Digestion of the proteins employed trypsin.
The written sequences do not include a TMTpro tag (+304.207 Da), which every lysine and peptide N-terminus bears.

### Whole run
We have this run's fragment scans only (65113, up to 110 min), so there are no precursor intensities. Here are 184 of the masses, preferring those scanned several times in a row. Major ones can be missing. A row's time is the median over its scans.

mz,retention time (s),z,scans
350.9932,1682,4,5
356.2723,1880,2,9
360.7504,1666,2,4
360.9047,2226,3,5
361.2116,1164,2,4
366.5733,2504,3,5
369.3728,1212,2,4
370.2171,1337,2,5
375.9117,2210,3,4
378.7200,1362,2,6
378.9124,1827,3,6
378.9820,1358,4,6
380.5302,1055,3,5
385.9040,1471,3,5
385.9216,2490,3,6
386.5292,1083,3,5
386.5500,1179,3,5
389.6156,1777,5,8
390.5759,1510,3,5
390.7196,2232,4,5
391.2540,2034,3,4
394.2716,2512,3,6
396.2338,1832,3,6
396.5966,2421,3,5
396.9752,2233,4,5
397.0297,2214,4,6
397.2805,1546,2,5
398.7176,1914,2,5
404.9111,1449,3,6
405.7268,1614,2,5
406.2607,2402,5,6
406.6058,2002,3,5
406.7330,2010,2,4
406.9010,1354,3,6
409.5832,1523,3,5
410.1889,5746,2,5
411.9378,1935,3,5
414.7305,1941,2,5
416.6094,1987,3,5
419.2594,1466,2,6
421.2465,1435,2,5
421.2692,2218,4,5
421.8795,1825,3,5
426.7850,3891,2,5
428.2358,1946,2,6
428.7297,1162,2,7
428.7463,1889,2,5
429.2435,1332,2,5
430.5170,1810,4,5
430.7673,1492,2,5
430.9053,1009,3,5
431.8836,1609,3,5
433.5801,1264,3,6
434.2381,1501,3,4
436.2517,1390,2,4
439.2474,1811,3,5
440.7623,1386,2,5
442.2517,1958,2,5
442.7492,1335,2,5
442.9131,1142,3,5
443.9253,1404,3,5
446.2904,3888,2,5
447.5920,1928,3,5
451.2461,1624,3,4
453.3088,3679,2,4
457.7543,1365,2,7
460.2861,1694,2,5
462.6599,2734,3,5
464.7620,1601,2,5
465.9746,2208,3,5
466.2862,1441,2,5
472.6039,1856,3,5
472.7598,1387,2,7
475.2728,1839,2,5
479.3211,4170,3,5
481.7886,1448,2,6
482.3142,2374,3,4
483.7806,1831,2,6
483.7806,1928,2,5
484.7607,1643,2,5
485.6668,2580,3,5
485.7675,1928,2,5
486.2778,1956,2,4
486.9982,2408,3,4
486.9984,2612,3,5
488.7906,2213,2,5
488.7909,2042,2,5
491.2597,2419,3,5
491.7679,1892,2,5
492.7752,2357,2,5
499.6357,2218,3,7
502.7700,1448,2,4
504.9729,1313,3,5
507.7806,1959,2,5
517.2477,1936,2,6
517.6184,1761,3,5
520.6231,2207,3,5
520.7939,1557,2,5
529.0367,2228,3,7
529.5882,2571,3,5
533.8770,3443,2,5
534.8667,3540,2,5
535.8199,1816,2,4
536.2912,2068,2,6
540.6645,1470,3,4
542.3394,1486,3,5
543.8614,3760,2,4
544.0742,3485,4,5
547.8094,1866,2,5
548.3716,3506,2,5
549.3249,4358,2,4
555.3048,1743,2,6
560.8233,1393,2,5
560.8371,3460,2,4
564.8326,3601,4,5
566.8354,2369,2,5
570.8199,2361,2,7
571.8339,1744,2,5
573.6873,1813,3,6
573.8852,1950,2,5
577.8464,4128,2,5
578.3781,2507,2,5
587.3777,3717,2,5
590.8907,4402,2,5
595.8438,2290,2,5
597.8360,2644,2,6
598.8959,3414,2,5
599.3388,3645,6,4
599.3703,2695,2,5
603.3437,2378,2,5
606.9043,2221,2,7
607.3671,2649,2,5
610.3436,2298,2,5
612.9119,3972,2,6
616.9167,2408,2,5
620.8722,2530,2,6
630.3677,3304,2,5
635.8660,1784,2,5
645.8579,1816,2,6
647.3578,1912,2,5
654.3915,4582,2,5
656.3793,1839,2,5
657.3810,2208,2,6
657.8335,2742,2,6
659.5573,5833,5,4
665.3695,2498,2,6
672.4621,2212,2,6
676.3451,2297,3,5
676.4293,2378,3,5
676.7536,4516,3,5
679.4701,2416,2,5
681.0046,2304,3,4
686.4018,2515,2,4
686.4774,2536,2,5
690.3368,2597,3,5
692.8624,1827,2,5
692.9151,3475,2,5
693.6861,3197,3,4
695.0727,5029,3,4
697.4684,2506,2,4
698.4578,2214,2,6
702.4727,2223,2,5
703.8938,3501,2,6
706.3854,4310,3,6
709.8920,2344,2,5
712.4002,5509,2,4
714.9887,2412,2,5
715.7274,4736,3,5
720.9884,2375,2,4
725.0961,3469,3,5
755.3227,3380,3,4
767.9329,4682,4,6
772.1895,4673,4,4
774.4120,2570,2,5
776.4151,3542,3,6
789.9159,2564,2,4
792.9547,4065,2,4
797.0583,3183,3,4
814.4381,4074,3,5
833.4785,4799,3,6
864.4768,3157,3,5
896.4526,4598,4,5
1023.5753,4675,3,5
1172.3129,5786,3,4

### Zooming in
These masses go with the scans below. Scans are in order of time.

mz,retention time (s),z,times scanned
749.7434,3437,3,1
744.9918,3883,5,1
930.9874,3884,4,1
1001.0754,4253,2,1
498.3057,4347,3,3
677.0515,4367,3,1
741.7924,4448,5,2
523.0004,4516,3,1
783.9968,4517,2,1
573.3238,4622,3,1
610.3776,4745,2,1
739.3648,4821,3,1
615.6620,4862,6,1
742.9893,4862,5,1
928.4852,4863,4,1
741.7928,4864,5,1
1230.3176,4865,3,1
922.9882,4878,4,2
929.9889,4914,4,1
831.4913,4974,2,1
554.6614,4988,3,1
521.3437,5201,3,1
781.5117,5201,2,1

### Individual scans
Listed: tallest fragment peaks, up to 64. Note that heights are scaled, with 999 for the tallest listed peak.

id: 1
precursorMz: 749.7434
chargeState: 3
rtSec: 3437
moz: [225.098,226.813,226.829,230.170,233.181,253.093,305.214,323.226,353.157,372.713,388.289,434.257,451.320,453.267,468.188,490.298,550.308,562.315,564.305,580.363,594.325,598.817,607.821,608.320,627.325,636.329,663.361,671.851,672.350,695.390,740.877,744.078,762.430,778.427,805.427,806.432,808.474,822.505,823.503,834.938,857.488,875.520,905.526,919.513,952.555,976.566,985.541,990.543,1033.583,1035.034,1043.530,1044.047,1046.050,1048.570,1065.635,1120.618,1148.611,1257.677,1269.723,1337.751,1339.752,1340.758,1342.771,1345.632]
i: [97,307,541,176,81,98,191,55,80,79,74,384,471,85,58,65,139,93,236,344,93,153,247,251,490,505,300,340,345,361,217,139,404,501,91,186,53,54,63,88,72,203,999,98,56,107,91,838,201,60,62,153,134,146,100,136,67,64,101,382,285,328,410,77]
Peak assignments:
- int(HS), 225.098
- int(DH), 253.093
- intact tag, 305.214
- int(HSGA), 353.157
- b1, 434.257
- y1, 451.320
- y5++, 453.267
- b3, 562.315
- b8++, 564.305
- y2, 580.363
- b9-H2O++, 598.817
- b9++, 607.821
- b9++ isotope, 608.320
- b10-H2O++, 627.325
- b10++, 636.329
- b4, 663.361
- b11++, 671.851
- b11++ isotope, 672.350
- y3, 695.390
- b5, 762.430
- y4, 808.474
- y13-NH3++, 834.938
- b6, 875.520
- y5, 905.526
- y6, 976.566
- b7, 990.543
- y7, 1033.583
- y8, 1120.618
- y9, 1257.677
ID: EGATVLDHSGAPLDEK
Assignment confidence: near certain, 99%

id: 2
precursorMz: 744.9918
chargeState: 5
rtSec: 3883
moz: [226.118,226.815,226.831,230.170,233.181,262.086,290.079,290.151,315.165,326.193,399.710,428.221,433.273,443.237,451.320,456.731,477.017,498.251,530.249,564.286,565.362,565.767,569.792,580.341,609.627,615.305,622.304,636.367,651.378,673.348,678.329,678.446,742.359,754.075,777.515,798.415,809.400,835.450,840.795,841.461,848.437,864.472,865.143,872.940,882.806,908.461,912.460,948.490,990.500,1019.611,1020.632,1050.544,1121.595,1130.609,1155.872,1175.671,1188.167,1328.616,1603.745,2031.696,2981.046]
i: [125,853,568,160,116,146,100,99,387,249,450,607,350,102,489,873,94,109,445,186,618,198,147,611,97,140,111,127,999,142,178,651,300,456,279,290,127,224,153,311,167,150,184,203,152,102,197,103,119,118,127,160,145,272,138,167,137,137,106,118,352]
Peak assignments:
- int(M(+15.99)GG), 262.086
- int(AFA), 290.151
- b2, 433.273
- y1, 451.320
- y2, 565.362
- b3, 580.341
- b4, 651.378
- y3, 678.446
- y14+++, 754.075
- y4, 777.515
- b5, 798.415
- y16+++, 840.795
- y17+++, 864.472
- b7, 912.460
- int(PSKDEE), 990.500
- y6, 1019.611
- y14++, 1130.609
ID: GAFAM(+15.99)GGM(+15.99)AAFIPSKDEEHNNQVLNK
Assignment confidence: near certain, 99%

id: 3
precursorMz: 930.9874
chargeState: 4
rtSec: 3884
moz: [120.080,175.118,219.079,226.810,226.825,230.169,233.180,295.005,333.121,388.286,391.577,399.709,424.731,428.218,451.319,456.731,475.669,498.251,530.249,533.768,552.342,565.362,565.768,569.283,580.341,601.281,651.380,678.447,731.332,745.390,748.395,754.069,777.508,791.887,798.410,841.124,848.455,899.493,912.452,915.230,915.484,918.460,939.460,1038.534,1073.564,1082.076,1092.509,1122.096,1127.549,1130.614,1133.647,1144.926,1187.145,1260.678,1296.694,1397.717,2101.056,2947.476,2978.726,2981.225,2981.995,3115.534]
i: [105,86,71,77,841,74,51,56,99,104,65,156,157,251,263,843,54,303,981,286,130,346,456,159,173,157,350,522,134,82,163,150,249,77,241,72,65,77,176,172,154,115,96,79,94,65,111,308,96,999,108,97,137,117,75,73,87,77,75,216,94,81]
The same neutral mass as scan 2, in a different charge state and at about the same time. The peaks in common include scan 2's b5, b7, y1, y2, y3, y4, y14++ and y14+++.
Peak assignments:
- immonium F, 120.080
- int(AM(+15.99)GG), 333.121
- y1, 451.319
- a3, 552.342
- y2, 565.362
- b3, 580.341
- b4, 651.380
- y3, 678.447
- y14+++, 754.069
- y4, 777.508
- b5, 798.410
- b7-CH4SO, 848.455
- b7, 912.452
- b21+++, 939.460
- y13-NH3++, 1073.564
- y13++, 1082.076
- y14-NH3++, 1122.096
- y14++, 1130.614
- y7, 1133.647
- y15++, 1187.145
- y16++, 1260.678
- b12-CH4SO, 1397.717
ID: GAFAM(+15.99)GGM(+15.99)AAFIPSKDEEHNNQVLNK
Assignment confidence: near certain, 99%

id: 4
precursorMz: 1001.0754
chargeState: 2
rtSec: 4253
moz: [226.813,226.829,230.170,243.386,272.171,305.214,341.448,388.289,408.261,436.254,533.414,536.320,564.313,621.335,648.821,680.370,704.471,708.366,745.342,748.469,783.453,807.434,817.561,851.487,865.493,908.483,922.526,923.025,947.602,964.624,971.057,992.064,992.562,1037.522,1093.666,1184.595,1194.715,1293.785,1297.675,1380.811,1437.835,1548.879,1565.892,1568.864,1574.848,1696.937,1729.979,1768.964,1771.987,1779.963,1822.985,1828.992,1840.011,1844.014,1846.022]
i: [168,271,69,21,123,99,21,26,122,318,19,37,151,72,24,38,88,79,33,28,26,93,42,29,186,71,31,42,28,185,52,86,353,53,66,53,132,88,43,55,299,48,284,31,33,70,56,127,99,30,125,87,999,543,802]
Peak assignments:
- y2, 272.171
- intact tag, 305.214
- a1, 408.261
- b1, 436.254
- a2, 536.320
- b2, 564.313
- b3, 621.335
- a4, 680.370
- y3, 704.471
- b4, 708.366
- y11++, 783.453
- b5, 807.434
- y4, 817.561
- b10++, 865.493
- b6, 908.483
- y5-NH3, 947.602
- y5, 964.624
- p-H2O++, 992.064
- p-NH3++, 992.562
- b7, 1037.522
- y6, 1093.666
- b8, 1184.595
- y7, 1194.715
- y8, 1293.785
- b9, 1297.675
- y9, 1380.811
- y10, 1437.835
- y11-NH3, 1548.879
- y11, 1565.892
- b10, 1729.979
ID: MQGSVTEFLKPR
Assignment confidence: near certain, 99%

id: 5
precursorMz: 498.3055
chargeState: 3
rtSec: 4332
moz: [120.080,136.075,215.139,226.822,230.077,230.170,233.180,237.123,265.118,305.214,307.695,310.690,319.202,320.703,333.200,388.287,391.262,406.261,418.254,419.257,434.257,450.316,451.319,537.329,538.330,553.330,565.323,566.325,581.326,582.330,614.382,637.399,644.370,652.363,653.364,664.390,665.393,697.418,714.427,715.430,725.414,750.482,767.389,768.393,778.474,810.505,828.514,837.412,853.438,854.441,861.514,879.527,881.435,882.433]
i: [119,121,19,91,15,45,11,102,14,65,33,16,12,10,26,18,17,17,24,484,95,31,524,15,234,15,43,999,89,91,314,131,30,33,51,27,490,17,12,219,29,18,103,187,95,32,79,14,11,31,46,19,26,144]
Peak assignments:
- immonium F, 120.080
- immonium Y, 136.075
- int(LT), 215.139
- int(TY-CO), 237.123
- int(TY), 265.118
- intact tag, 305.214
- y2++, 307.695
- a1, 391.262
- b1, 419.257
- y1, 451.319
- a2, 538.330
- b2, 566.325
- y2, 614.382
- a3, 637.399
- b3, 665.393
- y3-H2O, 697.418
- y3, 715.430
- a4, 750.482
- b4, 778.474
- y4-H2O, 810.505
- y4, 828.514
- b5-H2O, 861.514
- b5, 879.527
ID: NFVLTYK
Assignment confidence: near certain, 99%

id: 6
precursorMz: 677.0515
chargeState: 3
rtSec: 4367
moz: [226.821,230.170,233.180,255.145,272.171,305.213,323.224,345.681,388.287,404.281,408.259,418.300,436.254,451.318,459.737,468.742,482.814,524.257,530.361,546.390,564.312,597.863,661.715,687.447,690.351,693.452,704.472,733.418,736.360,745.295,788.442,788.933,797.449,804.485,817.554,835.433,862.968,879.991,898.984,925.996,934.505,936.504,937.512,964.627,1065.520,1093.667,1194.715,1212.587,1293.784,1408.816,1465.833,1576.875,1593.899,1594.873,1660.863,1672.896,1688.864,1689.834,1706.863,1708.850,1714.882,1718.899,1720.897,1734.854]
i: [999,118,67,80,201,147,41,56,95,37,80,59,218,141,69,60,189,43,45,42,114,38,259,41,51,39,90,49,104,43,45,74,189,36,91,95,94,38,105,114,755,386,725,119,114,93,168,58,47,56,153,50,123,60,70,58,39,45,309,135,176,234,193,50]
Against scan 4, this peptide measures about 28.00 Da heavier. Recurring here: that scan's b2, y2, y3, y4, y5, y6, y7 and y8. Shifted by that mass: that scan's b4 to 736.360, b5 to 835.433, b7 to 1065.520, b8 to 1212.587, y9 to 1408.816.
Peak assignments:
- y2-NH3, 255.145
- y2, 272.171
- intact tag, 305.213
- a1, 408.259
- b1, 436.254
- y5++, 482.814
- b2, 564.312
- y7++, 597.863
- y3-NH3, 687.447
- y3, 704.472
- y10++, 733.418
- b4, 736.360
- y11-H2O++, 788.442
- y11-NH3++, 788.933
- y11++, 797.449
- y4, 817.554
- b5, 835.433
- y5, 964.627
- b7, 1065.520
- y6, 1093.667
- y7, 1194.715
- b8, 1212.587
- y8, 1293.784
- y9, 1408.816
- y10, 1465.833
- y11-NH3, 1576.875
- y11, 1593.899
ID: MQGS(+27.99)VTEFLKPR
Assignment confidence: very likely, 90%

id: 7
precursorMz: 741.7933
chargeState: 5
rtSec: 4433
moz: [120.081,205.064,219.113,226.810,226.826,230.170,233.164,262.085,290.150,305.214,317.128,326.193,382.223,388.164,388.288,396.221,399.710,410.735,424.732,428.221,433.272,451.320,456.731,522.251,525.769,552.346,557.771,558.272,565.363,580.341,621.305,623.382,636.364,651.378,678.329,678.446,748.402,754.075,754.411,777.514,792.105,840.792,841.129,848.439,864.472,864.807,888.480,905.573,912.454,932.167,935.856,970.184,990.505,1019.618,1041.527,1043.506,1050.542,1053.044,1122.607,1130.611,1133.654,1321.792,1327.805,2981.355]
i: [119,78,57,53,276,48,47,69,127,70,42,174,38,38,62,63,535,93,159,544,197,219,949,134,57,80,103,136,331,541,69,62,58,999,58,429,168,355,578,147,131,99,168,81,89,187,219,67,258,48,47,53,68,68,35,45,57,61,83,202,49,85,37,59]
Against scan 3, this peptide measures about 15.99 Da lighter. Shared peaks include that scan's b7, y1, y2, y3, y4, y7, y14++ and y14+++.
Peak assignments:
- immonium F, 120.081
- int(M(+15.99)G), 205.064
- int(AF), 219.113
- int(M(+15.99)GG), 262.085
- int(AFA), 290.150
- intact tag, 305.214
- int(GGMA), 317.128
- b2, 433.272
- y1, 451.320
- a3, 552.346
- y2, 565.363
- b3, 580.341
- a4, 623.382
- b4, 651.378
- y3, 678.446
- y14+++, 754.075
- y14+++ isotope, 754.411
- y4, 777.514
- y16+++, 840.792
- y16+++ isotope, 841.129
- y17+++, 864.472
- y17+++ isotope, 864.807
- y5, 905.573
- b7, 912.454
- int(PSKDEE), 990.505
- y6, 1019.618
- b9-CH4SO, 1050.542
- y14++, 1130.611
- y7, 1133.654
ID: GAFAM(+15.99)GGMAAFIPSKDEEHNNQVLNK
Assignment confidence: near certain, 99%

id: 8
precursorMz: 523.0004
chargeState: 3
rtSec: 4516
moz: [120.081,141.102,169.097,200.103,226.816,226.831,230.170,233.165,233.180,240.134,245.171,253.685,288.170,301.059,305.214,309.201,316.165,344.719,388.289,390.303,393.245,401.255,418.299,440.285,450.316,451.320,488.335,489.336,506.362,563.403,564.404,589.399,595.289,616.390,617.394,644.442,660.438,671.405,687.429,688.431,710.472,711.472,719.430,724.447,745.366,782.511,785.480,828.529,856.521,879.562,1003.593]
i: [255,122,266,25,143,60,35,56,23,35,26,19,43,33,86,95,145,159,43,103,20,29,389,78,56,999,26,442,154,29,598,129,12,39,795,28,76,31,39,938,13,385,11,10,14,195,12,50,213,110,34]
Peak assignments:
- immonium F, 120.081
- int(AP-CO), 141.102
- int(AP), 169.097
- int(AQ), 200.103
- int(APA), 240.134
- intact tag, 305.214
- int(PAF), 316.165
- a1, 390.303
- b1, 418.299
- y5++, 440.285
- y1, 451.320
- b2, 489.336
- y2, 564.404
- a3, 589.399
- b3, 617.394
- a4, 660.438
- b4-NH3, 671.405
- b4, 688.431
- y3, 711.472
- y4, 782.511
- b5, 785.480
- a6, 828.529
- b6, 856.521
- y5, 879.562
- b7, 1003.593
ID: IAQAPAFLK
Assignment confidence: near certain, 99%

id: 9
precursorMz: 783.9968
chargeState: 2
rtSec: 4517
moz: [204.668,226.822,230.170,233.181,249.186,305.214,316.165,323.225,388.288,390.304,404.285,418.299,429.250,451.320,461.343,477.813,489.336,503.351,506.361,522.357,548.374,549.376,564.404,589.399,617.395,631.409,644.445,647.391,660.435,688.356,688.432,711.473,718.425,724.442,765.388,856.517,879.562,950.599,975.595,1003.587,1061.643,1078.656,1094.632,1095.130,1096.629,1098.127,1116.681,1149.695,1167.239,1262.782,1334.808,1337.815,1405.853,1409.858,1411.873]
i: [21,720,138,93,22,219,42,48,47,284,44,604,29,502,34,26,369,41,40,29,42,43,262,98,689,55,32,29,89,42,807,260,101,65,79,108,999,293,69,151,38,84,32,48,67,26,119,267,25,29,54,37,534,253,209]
The same neutral mass as scan 8, in a different charge state and at about the same time. Recurring here: that scan's b3, b4, b6, b7, y1, y2, y3 and y5.
Peak assignments:
- intact tag, 305.214
- int(PAF), 316.165
- a1, 390.304
- b1, 418.299
- int(PAFL), 429.250
- y1, 451.320
- a2, 461.343
- b2, 489.336
- y2, 564.404
- a3, 589.399
- b3, 617.395
- a4, 660.435
- b4, 688.432
- y3, 711.473
- b6, 856.517
- y5, 879.562
- y6, 950.599
- a7, 975.595
- b7, 1003.587
- y7, 1078.656
- b8, 1116.681
- y8, 1149.695
ID: IAQAPAFLK
Assignment confidence: near certain, 99%

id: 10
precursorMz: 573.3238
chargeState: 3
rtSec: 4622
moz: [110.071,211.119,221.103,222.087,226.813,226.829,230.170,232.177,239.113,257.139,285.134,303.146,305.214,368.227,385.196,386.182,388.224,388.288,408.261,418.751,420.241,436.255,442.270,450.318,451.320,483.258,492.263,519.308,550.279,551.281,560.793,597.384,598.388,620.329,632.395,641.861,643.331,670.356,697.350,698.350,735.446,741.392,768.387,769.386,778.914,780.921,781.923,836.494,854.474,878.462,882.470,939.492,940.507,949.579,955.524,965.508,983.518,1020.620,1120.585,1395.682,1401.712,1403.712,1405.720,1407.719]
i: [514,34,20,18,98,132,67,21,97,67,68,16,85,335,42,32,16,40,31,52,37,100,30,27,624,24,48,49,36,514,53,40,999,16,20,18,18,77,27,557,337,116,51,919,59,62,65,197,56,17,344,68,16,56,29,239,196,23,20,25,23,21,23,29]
Peak assignments:
- immonium H, 110.071
- int(TH-CO), 211.119
- int(TH-H2O), 221.103
- int(TH), 239.113
- int(HF-CO), 257.139
- int(HF), 285.134
- intact tag, 305.214
- y3++, 368.227
- int(THF), 386.182
- a1, 408.261
- y4++, 418.751
- b1, 436.255
- y1, 451.320
- b2, 551.281
- b7++, 560.793
- y2, 598.388
- y8++, 641.861
- a3, 670.356
- b3, 698.350
- y3, 735.446
- a4, 741.392
- b4, 769.386
- y4, 836.494
- a5, 854.474
- b5, 882.470
- y5, 949.579
- a6, 955.524
- b6-H2O, 965.508
- b6, 983.518
- y6, 1020.620
- b7, 1120.585
ID: MDFALTHFK
Assignment confidence: near certain, 99%

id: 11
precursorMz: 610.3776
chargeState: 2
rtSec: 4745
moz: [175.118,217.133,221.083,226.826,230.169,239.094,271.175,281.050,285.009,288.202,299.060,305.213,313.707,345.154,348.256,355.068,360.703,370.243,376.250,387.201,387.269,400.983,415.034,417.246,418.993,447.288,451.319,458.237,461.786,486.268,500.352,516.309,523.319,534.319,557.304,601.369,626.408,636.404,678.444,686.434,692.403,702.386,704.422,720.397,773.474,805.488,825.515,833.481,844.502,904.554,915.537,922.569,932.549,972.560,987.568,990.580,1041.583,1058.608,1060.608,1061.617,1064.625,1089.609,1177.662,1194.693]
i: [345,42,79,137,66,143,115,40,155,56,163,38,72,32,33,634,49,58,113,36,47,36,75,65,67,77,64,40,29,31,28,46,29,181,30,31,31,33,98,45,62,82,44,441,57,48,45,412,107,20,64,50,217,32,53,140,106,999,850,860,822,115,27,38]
Peak assignments:
- y1, 175.118
- y2-NH3, 271.175
- y2, 288.202
- intact tag, 305.213
- int(ASW), 345.154
- a1, 348.256
- y3-NH3, 370.243
- b1, 376.250
- int(SWL), 387.201
- y3, 387.269
- b2, 447.288
- int(ASWL), 458.237
- int(SWLV), 486.268
- y4, 500.352
- b3-H2O, 516.309
- b3, 534.319
- p-H2O++, 601.369
- y5, 686.434
- a4, 692.403
- b4-H2O, 702.386
- b4, 720.397
- a5, 805.488
- b5, 833.481
- y7, 844.502
- a6, 904.554
- b6, 932.549
ID: AASWLVLR
Assignment confidence: near certain, 99%

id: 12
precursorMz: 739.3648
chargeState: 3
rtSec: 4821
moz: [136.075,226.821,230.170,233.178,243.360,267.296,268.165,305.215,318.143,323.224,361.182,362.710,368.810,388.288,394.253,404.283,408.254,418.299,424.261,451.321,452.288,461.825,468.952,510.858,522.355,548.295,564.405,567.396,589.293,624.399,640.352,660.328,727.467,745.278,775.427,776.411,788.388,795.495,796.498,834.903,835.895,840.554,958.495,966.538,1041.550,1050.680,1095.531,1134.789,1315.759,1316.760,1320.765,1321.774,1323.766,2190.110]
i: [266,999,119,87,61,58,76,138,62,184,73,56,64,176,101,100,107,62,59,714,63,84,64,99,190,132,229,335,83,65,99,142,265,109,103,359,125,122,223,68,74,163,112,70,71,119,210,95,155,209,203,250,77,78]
Peak assignments:
- immonium Y, 136.075
- intact tag, 305.215
- y3, 361.182
- b3, 548.295
- y5, 589.293
- y6, 660.328
- b5, 776.411
- y7, 788.388
- y15++, 834.903
- y9, 958.495
- b8, 1095.531
ID: GAN(+0.98)LDFGDYGLQAVEEGR
Assignment confidence: very likely, 85%
Runners-up: another sequence or form (long shot, 15%)

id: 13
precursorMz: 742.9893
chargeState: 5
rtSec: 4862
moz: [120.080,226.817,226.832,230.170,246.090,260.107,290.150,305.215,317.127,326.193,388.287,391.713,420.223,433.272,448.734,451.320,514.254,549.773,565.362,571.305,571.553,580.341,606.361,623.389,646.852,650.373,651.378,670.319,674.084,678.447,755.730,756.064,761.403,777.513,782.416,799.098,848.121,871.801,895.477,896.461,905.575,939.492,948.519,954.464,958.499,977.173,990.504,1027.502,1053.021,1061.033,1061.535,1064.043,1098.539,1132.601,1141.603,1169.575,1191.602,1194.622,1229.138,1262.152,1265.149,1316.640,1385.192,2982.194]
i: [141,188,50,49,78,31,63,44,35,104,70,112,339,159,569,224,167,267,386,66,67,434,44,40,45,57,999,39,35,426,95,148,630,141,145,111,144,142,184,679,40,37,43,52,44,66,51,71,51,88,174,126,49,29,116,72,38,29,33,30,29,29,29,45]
Compared with scan 7, this peptide measures about 5.98 Da heavier. Recurring here: scan 7's b2, b3, b4, y1, y2, y3, y4 and y5.
Peak assignments:
- immonium F, 120.080
- int(MGG), 246.090
- int(AMG), 260.107
- int(AFA), 290.150
- intact tag, 305.215
- int(AMGG), 317.127
- b2, 433.272
- y1, 451.320
- y2, 565.362
- b3, 580.341
- b4, 651.378
- y3, 678.447
- y14+++, 761.403
- y4, 777.513
- b5, 782.416
- y15+++, 799.098
- y16+++, 848.121
- y17+++, 871.801
- y18+++, 895.477
- b7, 896.461
- y5, 905.575
- y21+++, 977.173
- b8, 1027.502
- b9, 1098.539
- y14-H2O++, 1132.601
- y14++, 1141.603
- b10, 1169.575
- b11, 1316.640
ID: GAFAMGGMAAFIPSKDEEHNNQVLNK + a sodium ion in place of a proton (+21.982 Da) (site open)
Assignment confidence: very likely, 90%

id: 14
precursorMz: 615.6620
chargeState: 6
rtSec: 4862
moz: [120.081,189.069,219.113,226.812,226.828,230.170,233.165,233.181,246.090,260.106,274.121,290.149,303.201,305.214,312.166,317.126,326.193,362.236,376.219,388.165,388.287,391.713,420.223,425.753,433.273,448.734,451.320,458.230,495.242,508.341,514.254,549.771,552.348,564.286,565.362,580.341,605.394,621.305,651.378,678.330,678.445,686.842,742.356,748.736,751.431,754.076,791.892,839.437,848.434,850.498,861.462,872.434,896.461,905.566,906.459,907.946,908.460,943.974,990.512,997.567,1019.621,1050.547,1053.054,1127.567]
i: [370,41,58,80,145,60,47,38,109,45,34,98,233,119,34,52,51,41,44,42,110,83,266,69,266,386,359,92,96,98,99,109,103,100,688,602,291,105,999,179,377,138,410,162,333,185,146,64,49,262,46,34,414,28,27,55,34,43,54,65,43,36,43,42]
Compared with scan 7, the neutral mass is about 16.00 Da lighter. The peaks in common include that scan's b3, b4, y1, y2, y3, y5, y6 and y14+++. Moved by the same mass: that scan's b7 to 896.461.
Peak assignments:
- immonium F, 120.081
- int(MG), 189.069
- int(AF), 219.113
- int(MGG), 246.090
- int(AMG), 260.106
- int(MAA), 274.121
- int(AFA), 290.149
- intact tag, 305.214
- int(AMGG), 317.126
- b1, 362.236
- b2, 433.273
- y1, 451.320
- a3, 552.348
- y2, 565.362
- b3, 580.341
- b4, 651.378
- y3, 678.445
- y14+++, 754.076
- b6, 839.437
- int(PSKDE), 861.462
- b7, 896.461
- y5, 905.566
- int(PSKDEE), 990.512
- y6, 1019.621
ID: GAFAMGGMAAFIPSKDEEHNNQVLNK
Assignment confidence: very likely, 90%

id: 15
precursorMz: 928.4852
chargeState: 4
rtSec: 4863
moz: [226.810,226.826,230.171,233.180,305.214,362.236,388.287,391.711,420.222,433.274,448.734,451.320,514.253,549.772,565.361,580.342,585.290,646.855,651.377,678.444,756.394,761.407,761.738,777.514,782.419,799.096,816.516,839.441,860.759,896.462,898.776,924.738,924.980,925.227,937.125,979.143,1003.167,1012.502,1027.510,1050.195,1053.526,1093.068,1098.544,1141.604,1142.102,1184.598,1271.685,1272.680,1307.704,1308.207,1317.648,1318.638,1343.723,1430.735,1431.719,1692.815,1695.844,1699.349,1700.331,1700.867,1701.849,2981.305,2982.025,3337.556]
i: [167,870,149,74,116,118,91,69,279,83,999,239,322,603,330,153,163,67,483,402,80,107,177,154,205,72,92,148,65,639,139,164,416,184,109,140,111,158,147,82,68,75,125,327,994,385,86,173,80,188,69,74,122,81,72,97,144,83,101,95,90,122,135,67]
Same neutral mass as scan 13, at another charge and at about the same time. Shared peaks include that scan's b9, y1, y2, y3, y4, y14++, y14+++ and y15+++.
Peak assignments:
- intact tag, 305.214
- b1, 362.236
- b2, 433.274
- y1, 451.320
- y2, 565.361
- b3, 580.342
- b4, 651.377
- y3, 678.444
- y10-NH3++, 756.394
- y14+++, 761.407
- y14+++ isotope, 761.738
- y4, 777.514
- b5, 782.419
- y15+++, 799.096
- b6, 839.441
- b7, 896.462
- b8, 1027.510
- y13++, 1093.068
- b9, 1098.544
- y14++, 1141.604
- y16++, 1271.685
ID: GAFAMGGMAAFIPSKDEEHNNQVLNK, carrying a sodium ion in place of a proton (+21.982 Da) at an undetermined site
Assignment confidence: very likely, 90%

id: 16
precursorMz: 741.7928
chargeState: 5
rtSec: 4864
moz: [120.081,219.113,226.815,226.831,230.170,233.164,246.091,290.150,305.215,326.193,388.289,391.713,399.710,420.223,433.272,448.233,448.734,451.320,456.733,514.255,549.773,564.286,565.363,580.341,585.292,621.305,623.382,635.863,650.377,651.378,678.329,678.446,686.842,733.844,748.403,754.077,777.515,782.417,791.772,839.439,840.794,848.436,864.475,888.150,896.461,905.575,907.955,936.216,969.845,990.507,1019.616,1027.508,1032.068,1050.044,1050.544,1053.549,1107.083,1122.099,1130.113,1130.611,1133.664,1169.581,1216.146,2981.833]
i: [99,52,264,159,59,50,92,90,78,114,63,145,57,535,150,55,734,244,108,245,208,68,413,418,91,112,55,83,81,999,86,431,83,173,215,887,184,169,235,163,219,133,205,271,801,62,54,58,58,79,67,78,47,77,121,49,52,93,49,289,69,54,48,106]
The same precursor as scan 7, but 7 min later. A modification may sit on another residue here, which would move the fragments between the two sites. Shared peaks include scan 7's b4, y1, y2, y3, y4, y5, y6 and y7.
Peak assignments:
- immonium F, 120.081
- int(MGG), 246.091
- int(AFA), 290.150
- intact tag, 305.215
- b2, 433.272
- y1, 451.320
- y2, 565.363
- b3, 580.341
- a4, 623.382
- y8++, 635.863
- b4, 651.378
- y3, 678.446
- y4, 777.515
- b5, 782.417
- b6, 839.439
- b7, 896.461
- y5, 905.575
- y6, 1019.616
- b8, 1027.508
- y7, 1133.664
- b10, 1169.581
ID: GAFAMGGMAAFIP(+15.99)SKDEEHNNQVLNK
Assignment confidence: likely, 75%
Runners-up: GAFAMGGMAAFIPSKDEEH(+15.99)NNQVLNK (long shot, 15%); GAFAMGGM(+15.99)AAFIPSKDEEHNNQVLNK (long shot, 5%)
The site of the modification is ambiguous.

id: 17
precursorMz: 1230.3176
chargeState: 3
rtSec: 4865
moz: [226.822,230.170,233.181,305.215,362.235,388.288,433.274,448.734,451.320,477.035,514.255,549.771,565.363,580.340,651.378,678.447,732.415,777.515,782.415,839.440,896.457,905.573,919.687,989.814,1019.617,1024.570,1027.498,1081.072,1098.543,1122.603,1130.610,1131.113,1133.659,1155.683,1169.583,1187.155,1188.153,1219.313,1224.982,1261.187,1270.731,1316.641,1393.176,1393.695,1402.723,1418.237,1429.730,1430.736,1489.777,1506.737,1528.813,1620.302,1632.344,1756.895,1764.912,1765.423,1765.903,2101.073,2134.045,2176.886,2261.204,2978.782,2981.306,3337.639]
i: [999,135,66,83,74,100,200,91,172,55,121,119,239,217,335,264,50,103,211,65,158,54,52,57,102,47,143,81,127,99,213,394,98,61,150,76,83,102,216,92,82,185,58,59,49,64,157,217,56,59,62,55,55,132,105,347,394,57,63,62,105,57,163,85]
Same neutral mass as scan 14, at another charge and at about the same time. The peaks in common include scan 14's b4, b6, b7, y1, y2, y3, y5 and y6.
Peak assignments:
- intact tag, 305.215
- b1, 362.235
- b2, 433.274
- y1, 451.320
- y2, 565.363
- b3, 580.340
- b4, 651.378
- y3, 678.447
- y4, 777.515
- b5, 782.415
- b6, 839.440
- b7, 896.457
- y5, 905.573
- y6, 1019.617
- b8, 1027.498
- b16++, 1081.072
- b9, 1098.543
- y14++, 1130.610
- y14++ isotope, 1131.113
- y7, 1133.659
- b10, 1169.583
- y15++, 1187.155
- y8, 1270.731
- b11, 1316.641
- b12, 1429.730
- b12 isotope, 1430.736
- y10, 1528.813
ID: GAFAMGGMAAFIPSKDEEHNNQVLNK
Assignment confidence: near certain, 99%

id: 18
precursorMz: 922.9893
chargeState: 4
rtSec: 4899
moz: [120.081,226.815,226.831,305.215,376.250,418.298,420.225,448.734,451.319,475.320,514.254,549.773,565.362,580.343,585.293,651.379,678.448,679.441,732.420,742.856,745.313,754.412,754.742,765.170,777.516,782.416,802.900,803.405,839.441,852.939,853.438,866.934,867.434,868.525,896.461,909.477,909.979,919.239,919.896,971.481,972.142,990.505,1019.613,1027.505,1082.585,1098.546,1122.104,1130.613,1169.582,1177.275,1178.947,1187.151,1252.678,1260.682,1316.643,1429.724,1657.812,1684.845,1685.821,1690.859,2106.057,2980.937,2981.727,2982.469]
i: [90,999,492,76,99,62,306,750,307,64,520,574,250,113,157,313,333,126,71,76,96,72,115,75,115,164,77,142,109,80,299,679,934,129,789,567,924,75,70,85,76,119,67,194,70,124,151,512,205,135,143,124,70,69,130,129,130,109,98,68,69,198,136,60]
Same neutral mass as scan 14, in a different charge state. Recurring here: that scan's b3, b4, b6, b7, y1, y2, y3 and y6.
Peak assignments:
- immonium F, 120.081
- intact tag, 305.215
- y1, 451.319
- y2, 565.362
- b3, 580.343
- b4, 651.379
- y3, 678.448
- int(PSKD), 732.420
- y4, 777.516
- b5, 782.416
- b6, 839.441
- b7, 896.461
- b22+++, 971.481
- int(PSKDEE), 990.505
- y6, 1019.613
- b8, 1027.505
- b9, 1098.546
- y14-NH3++, 1122.104
- y14++, 1130.613
- b10, 1169.582
- y15++, 1187.151
- y16++, 1260.682
- b11, 1316.643
- b12, 1429.724
ID: GAFAMGGMAAFIPSKDEEHNNQVLNK
Assignment confidence: near certain, 99%

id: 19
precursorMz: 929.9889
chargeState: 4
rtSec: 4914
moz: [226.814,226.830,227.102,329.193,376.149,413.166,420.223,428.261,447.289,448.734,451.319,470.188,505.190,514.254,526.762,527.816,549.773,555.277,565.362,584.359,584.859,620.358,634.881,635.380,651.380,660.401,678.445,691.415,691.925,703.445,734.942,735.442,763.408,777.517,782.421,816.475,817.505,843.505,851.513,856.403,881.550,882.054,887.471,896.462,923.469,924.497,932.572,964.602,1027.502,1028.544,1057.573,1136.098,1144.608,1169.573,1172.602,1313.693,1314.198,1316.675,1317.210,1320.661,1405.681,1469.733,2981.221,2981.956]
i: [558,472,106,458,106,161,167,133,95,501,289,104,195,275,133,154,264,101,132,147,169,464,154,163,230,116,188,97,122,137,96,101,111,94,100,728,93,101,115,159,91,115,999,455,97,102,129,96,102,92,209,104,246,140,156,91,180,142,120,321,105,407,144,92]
Peak assignments:
- y1, 451.319
- y2, 565.362
- b4, 651.380
- y3, 678.445
- y14+++, 763.408
- y4, 777.517
- b5, 782.421
- b7, 896.462
- b8, 1027.502
- b15-H2O++, 1028.544
- y14-NH3++, 1136.098
- y14++, 1144.608
- b10, 1169.573
ID: GAFAMGGMAAFIPS(+27.99)KDEEHNNQVLNK
Assignment confidence: long shot, 35%
Runners-up: another sequence or form (likely, 65%)

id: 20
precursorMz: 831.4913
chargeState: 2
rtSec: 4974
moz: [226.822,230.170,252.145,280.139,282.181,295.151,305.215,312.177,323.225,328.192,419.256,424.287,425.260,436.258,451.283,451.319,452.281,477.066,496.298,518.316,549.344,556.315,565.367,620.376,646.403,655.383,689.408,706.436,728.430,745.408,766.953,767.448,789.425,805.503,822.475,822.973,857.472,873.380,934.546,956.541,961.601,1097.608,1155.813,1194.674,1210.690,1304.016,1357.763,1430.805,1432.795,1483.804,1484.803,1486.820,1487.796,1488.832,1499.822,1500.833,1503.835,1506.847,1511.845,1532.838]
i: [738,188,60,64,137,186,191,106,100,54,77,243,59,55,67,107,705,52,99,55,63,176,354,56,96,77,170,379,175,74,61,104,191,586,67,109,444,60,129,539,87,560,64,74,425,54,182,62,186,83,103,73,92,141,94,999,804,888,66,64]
Peak assignments:
- int(PLA), 282.181
- y2-NH3, 295.151
- intact tag, 305.215
- y2, 312.177
- a1, 424.287
- y3, 425.260
- b1, 452.281
- y4, 496.298
- b2, 565.367
- y6-NH3, 689.408
- y6, 706.436
- b3, 728.430
- y7, 805.503
- p-H2O++, 822.475
- p-NH3++, 822.973
- b4, 857.472
- y8, 934.546
- b5, 956.541
- y9, 1097.608
- y10, 1210.690
ID: FIYEVPLALHR
Assignment confidence: near certain, 99%

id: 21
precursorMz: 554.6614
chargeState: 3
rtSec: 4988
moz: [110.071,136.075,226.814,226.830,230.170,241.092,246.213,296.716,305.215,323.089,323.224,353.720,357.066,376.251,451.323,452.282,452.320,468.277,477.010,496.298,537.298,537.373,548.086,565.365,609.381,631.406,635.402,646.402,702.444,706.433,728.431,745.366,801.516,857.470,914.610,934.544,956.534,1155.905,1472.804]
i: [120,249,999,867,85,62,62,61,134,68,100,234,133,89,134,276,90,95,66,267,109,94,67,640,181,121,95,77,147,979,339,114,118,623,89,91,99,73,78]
The same neutral mass as scan 20, at another charge and at about the same time. The peaks in common include scan 20's b1, b2, b3, b4, b5, y4, y6 and y8.
Peak assignments:
- immonium H, 110.071
- immonium Y, 136.075
- intact tag, 305.215
- y6++, 353.720
- b1, 452.282
- y4, 496.298
- a2, 537.373
- b2, 565.365
- y5, 609.381
- y6, 706.433
- b3, 728.431
- b4, 857.470
- y8, 934.544
- b5, 956.534
ID: FIYEVPLALHR
Assignment confidence: near certain, 99%

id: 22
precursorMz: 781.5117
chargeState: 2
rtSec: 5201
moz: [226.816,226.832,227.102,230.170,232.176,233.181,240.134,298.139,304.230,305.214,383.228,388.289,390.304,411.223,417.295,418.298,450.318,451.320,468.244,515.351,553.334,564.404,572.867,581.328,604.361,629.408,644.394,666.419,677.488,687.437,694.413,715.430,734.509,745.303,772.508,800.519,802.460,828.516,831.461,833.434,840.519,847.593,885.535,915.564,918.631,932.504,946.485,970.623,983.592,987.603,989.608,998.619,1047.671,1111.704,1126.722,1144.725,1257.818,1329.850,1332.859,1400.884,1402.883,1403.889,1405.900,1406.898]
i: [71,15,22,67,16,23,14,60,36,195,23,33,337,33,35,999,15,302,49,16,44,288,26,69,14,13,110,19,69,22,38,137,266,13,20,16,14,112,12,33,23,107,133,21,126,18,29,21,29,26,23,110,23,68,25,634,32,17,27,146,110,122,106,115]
Peak assignments:
- int(PE), 227.102
- int(PEA), 298.139
- intact tag, 305.214
- a1, 390.304
- int(PEAL), 411.223
- b1, 418.298
- y1, 451.320
- int(PEALG), 468.244
- b2, 515.351
- y2, 564.404
- y8++, 572.867
- int(PEALGI), 581.328
- b3, 644.394
- y3, 677.488
- a4, 687.437
- b4, 715.430
- y4, 734.509
- p-H2O++, 772.508
- a5, 800.519
- b5, 828.516
- y5, 847.593
- b6, 885.535
- y6, 918.631
- a7, 970.623
- b7, 998.619
- y7, 1047.671
- b8, 1111.704
- y8-H2O, 1126.722
- y8, 1144.725
ID: LPEALGILK
Assignment confidence: near certain, 99%

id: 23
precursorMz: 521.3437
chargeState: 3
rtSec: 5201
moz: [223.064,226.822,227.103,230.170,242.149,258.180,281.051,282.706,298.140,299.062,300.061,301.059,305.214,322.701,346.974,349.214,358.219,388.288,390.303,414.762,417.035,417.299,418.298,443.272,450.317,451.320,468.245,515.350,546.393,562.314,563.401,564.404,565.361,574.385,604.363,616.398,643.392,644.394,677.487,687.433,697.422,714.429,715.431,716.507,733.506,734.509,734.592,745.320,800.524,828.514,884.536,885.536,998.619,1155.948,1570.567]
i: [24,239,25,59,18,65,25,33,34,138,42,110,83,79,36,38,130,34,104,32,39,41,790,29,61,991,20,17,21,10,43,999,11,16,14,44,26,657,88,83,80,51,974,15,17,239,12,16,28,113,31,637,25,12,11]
The same neutral mass as scan 22, at another charge and at about the same time. Shared peaks include that scan's b4, b5, b6, b7, y1, y2, y3 and y4.
Peak assignments:
- int(PE), 227.103
- int(ALG), 242.149
- y2++, 282.706
- int(PEA), 298.140
- intact tag, 305.214
- a1, 390.303
- b1, 418.298
- y1, 451.320
- int(PEALG), 468.245
- b2, 515.350
- y2-H2O, 546.393
- y2, 564.404
- a3, 616.398
- b3, 644.394
- y3, 677.487
- a4, 687.433
- b4-H2O, 697.422
- b4, 715.431
- y4, 734.509
- a5, 800.524
- b5, 828.514
- b6, 885.536
- b7, 998.619
ID: LPEALGILK
Assignment confidence: near certain, 99%

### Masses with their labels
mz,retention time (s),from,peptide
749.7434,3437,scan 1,EGATVLDHSGAPLDEK
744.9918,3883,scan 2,GAFAM(+15.99)GGM(+15.99)AAFIPSKDEEHNNQVLNK
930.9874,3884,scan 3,GAFAM(+15.99)GGM(+15.99)AAFIPSKDEEHNNQVLNK
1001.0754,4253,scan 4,MQGSVTEFLKPR
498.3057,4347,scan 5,NFVLTYK
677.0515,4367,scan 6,MQGS(+27.99)VTEFLKPR
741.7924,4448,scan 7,GAFAM(+15.99)GGMAAFIPSKDEEHNNQVLNK
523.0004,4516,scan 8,IAQAPAFLK
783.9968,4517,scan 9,IAQAPAFLK
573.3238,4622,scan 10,MDFALTHFK
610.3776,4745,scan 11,AASWLVLR
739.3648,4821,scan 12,GAN(+0.98)LDFGDYGLQAVEEGR
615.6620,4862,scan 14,GAFAMGGMAAFIPSKDEEHNNQVLNK
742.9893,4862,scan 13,GAFAMGGMAAFIPSKDEEHNNQVLNK with a sodium ion in place of a proton (+21.982 Da); the site is not settled
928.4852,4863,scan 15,GAFAMGGMAAFIPSKDEEHNNQVLNK with a sodium ion in place of a proton (+21.982 Da) (unlocalised)
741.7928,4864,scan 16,GAFAMGGMAAFIP(+15.99)SKDEEHNNQVLNK (site uncertain)
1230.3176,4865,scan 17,GAFAMGGMAAFIPSKDEEHNNQVLNK
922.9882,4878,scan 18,GAFAMGGMAAFIPSKDEEHNNQVLNK
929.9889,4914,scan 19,GAFAMGGMAAFIPS(+27.99)KDEEHNNQVLNK (only a guess)
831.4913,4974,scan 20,FIYEVPLALHR
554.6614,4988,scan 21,FIYEVPLALHR
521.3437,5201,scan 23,LPEALGILK
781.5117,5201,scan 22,LPEALGILK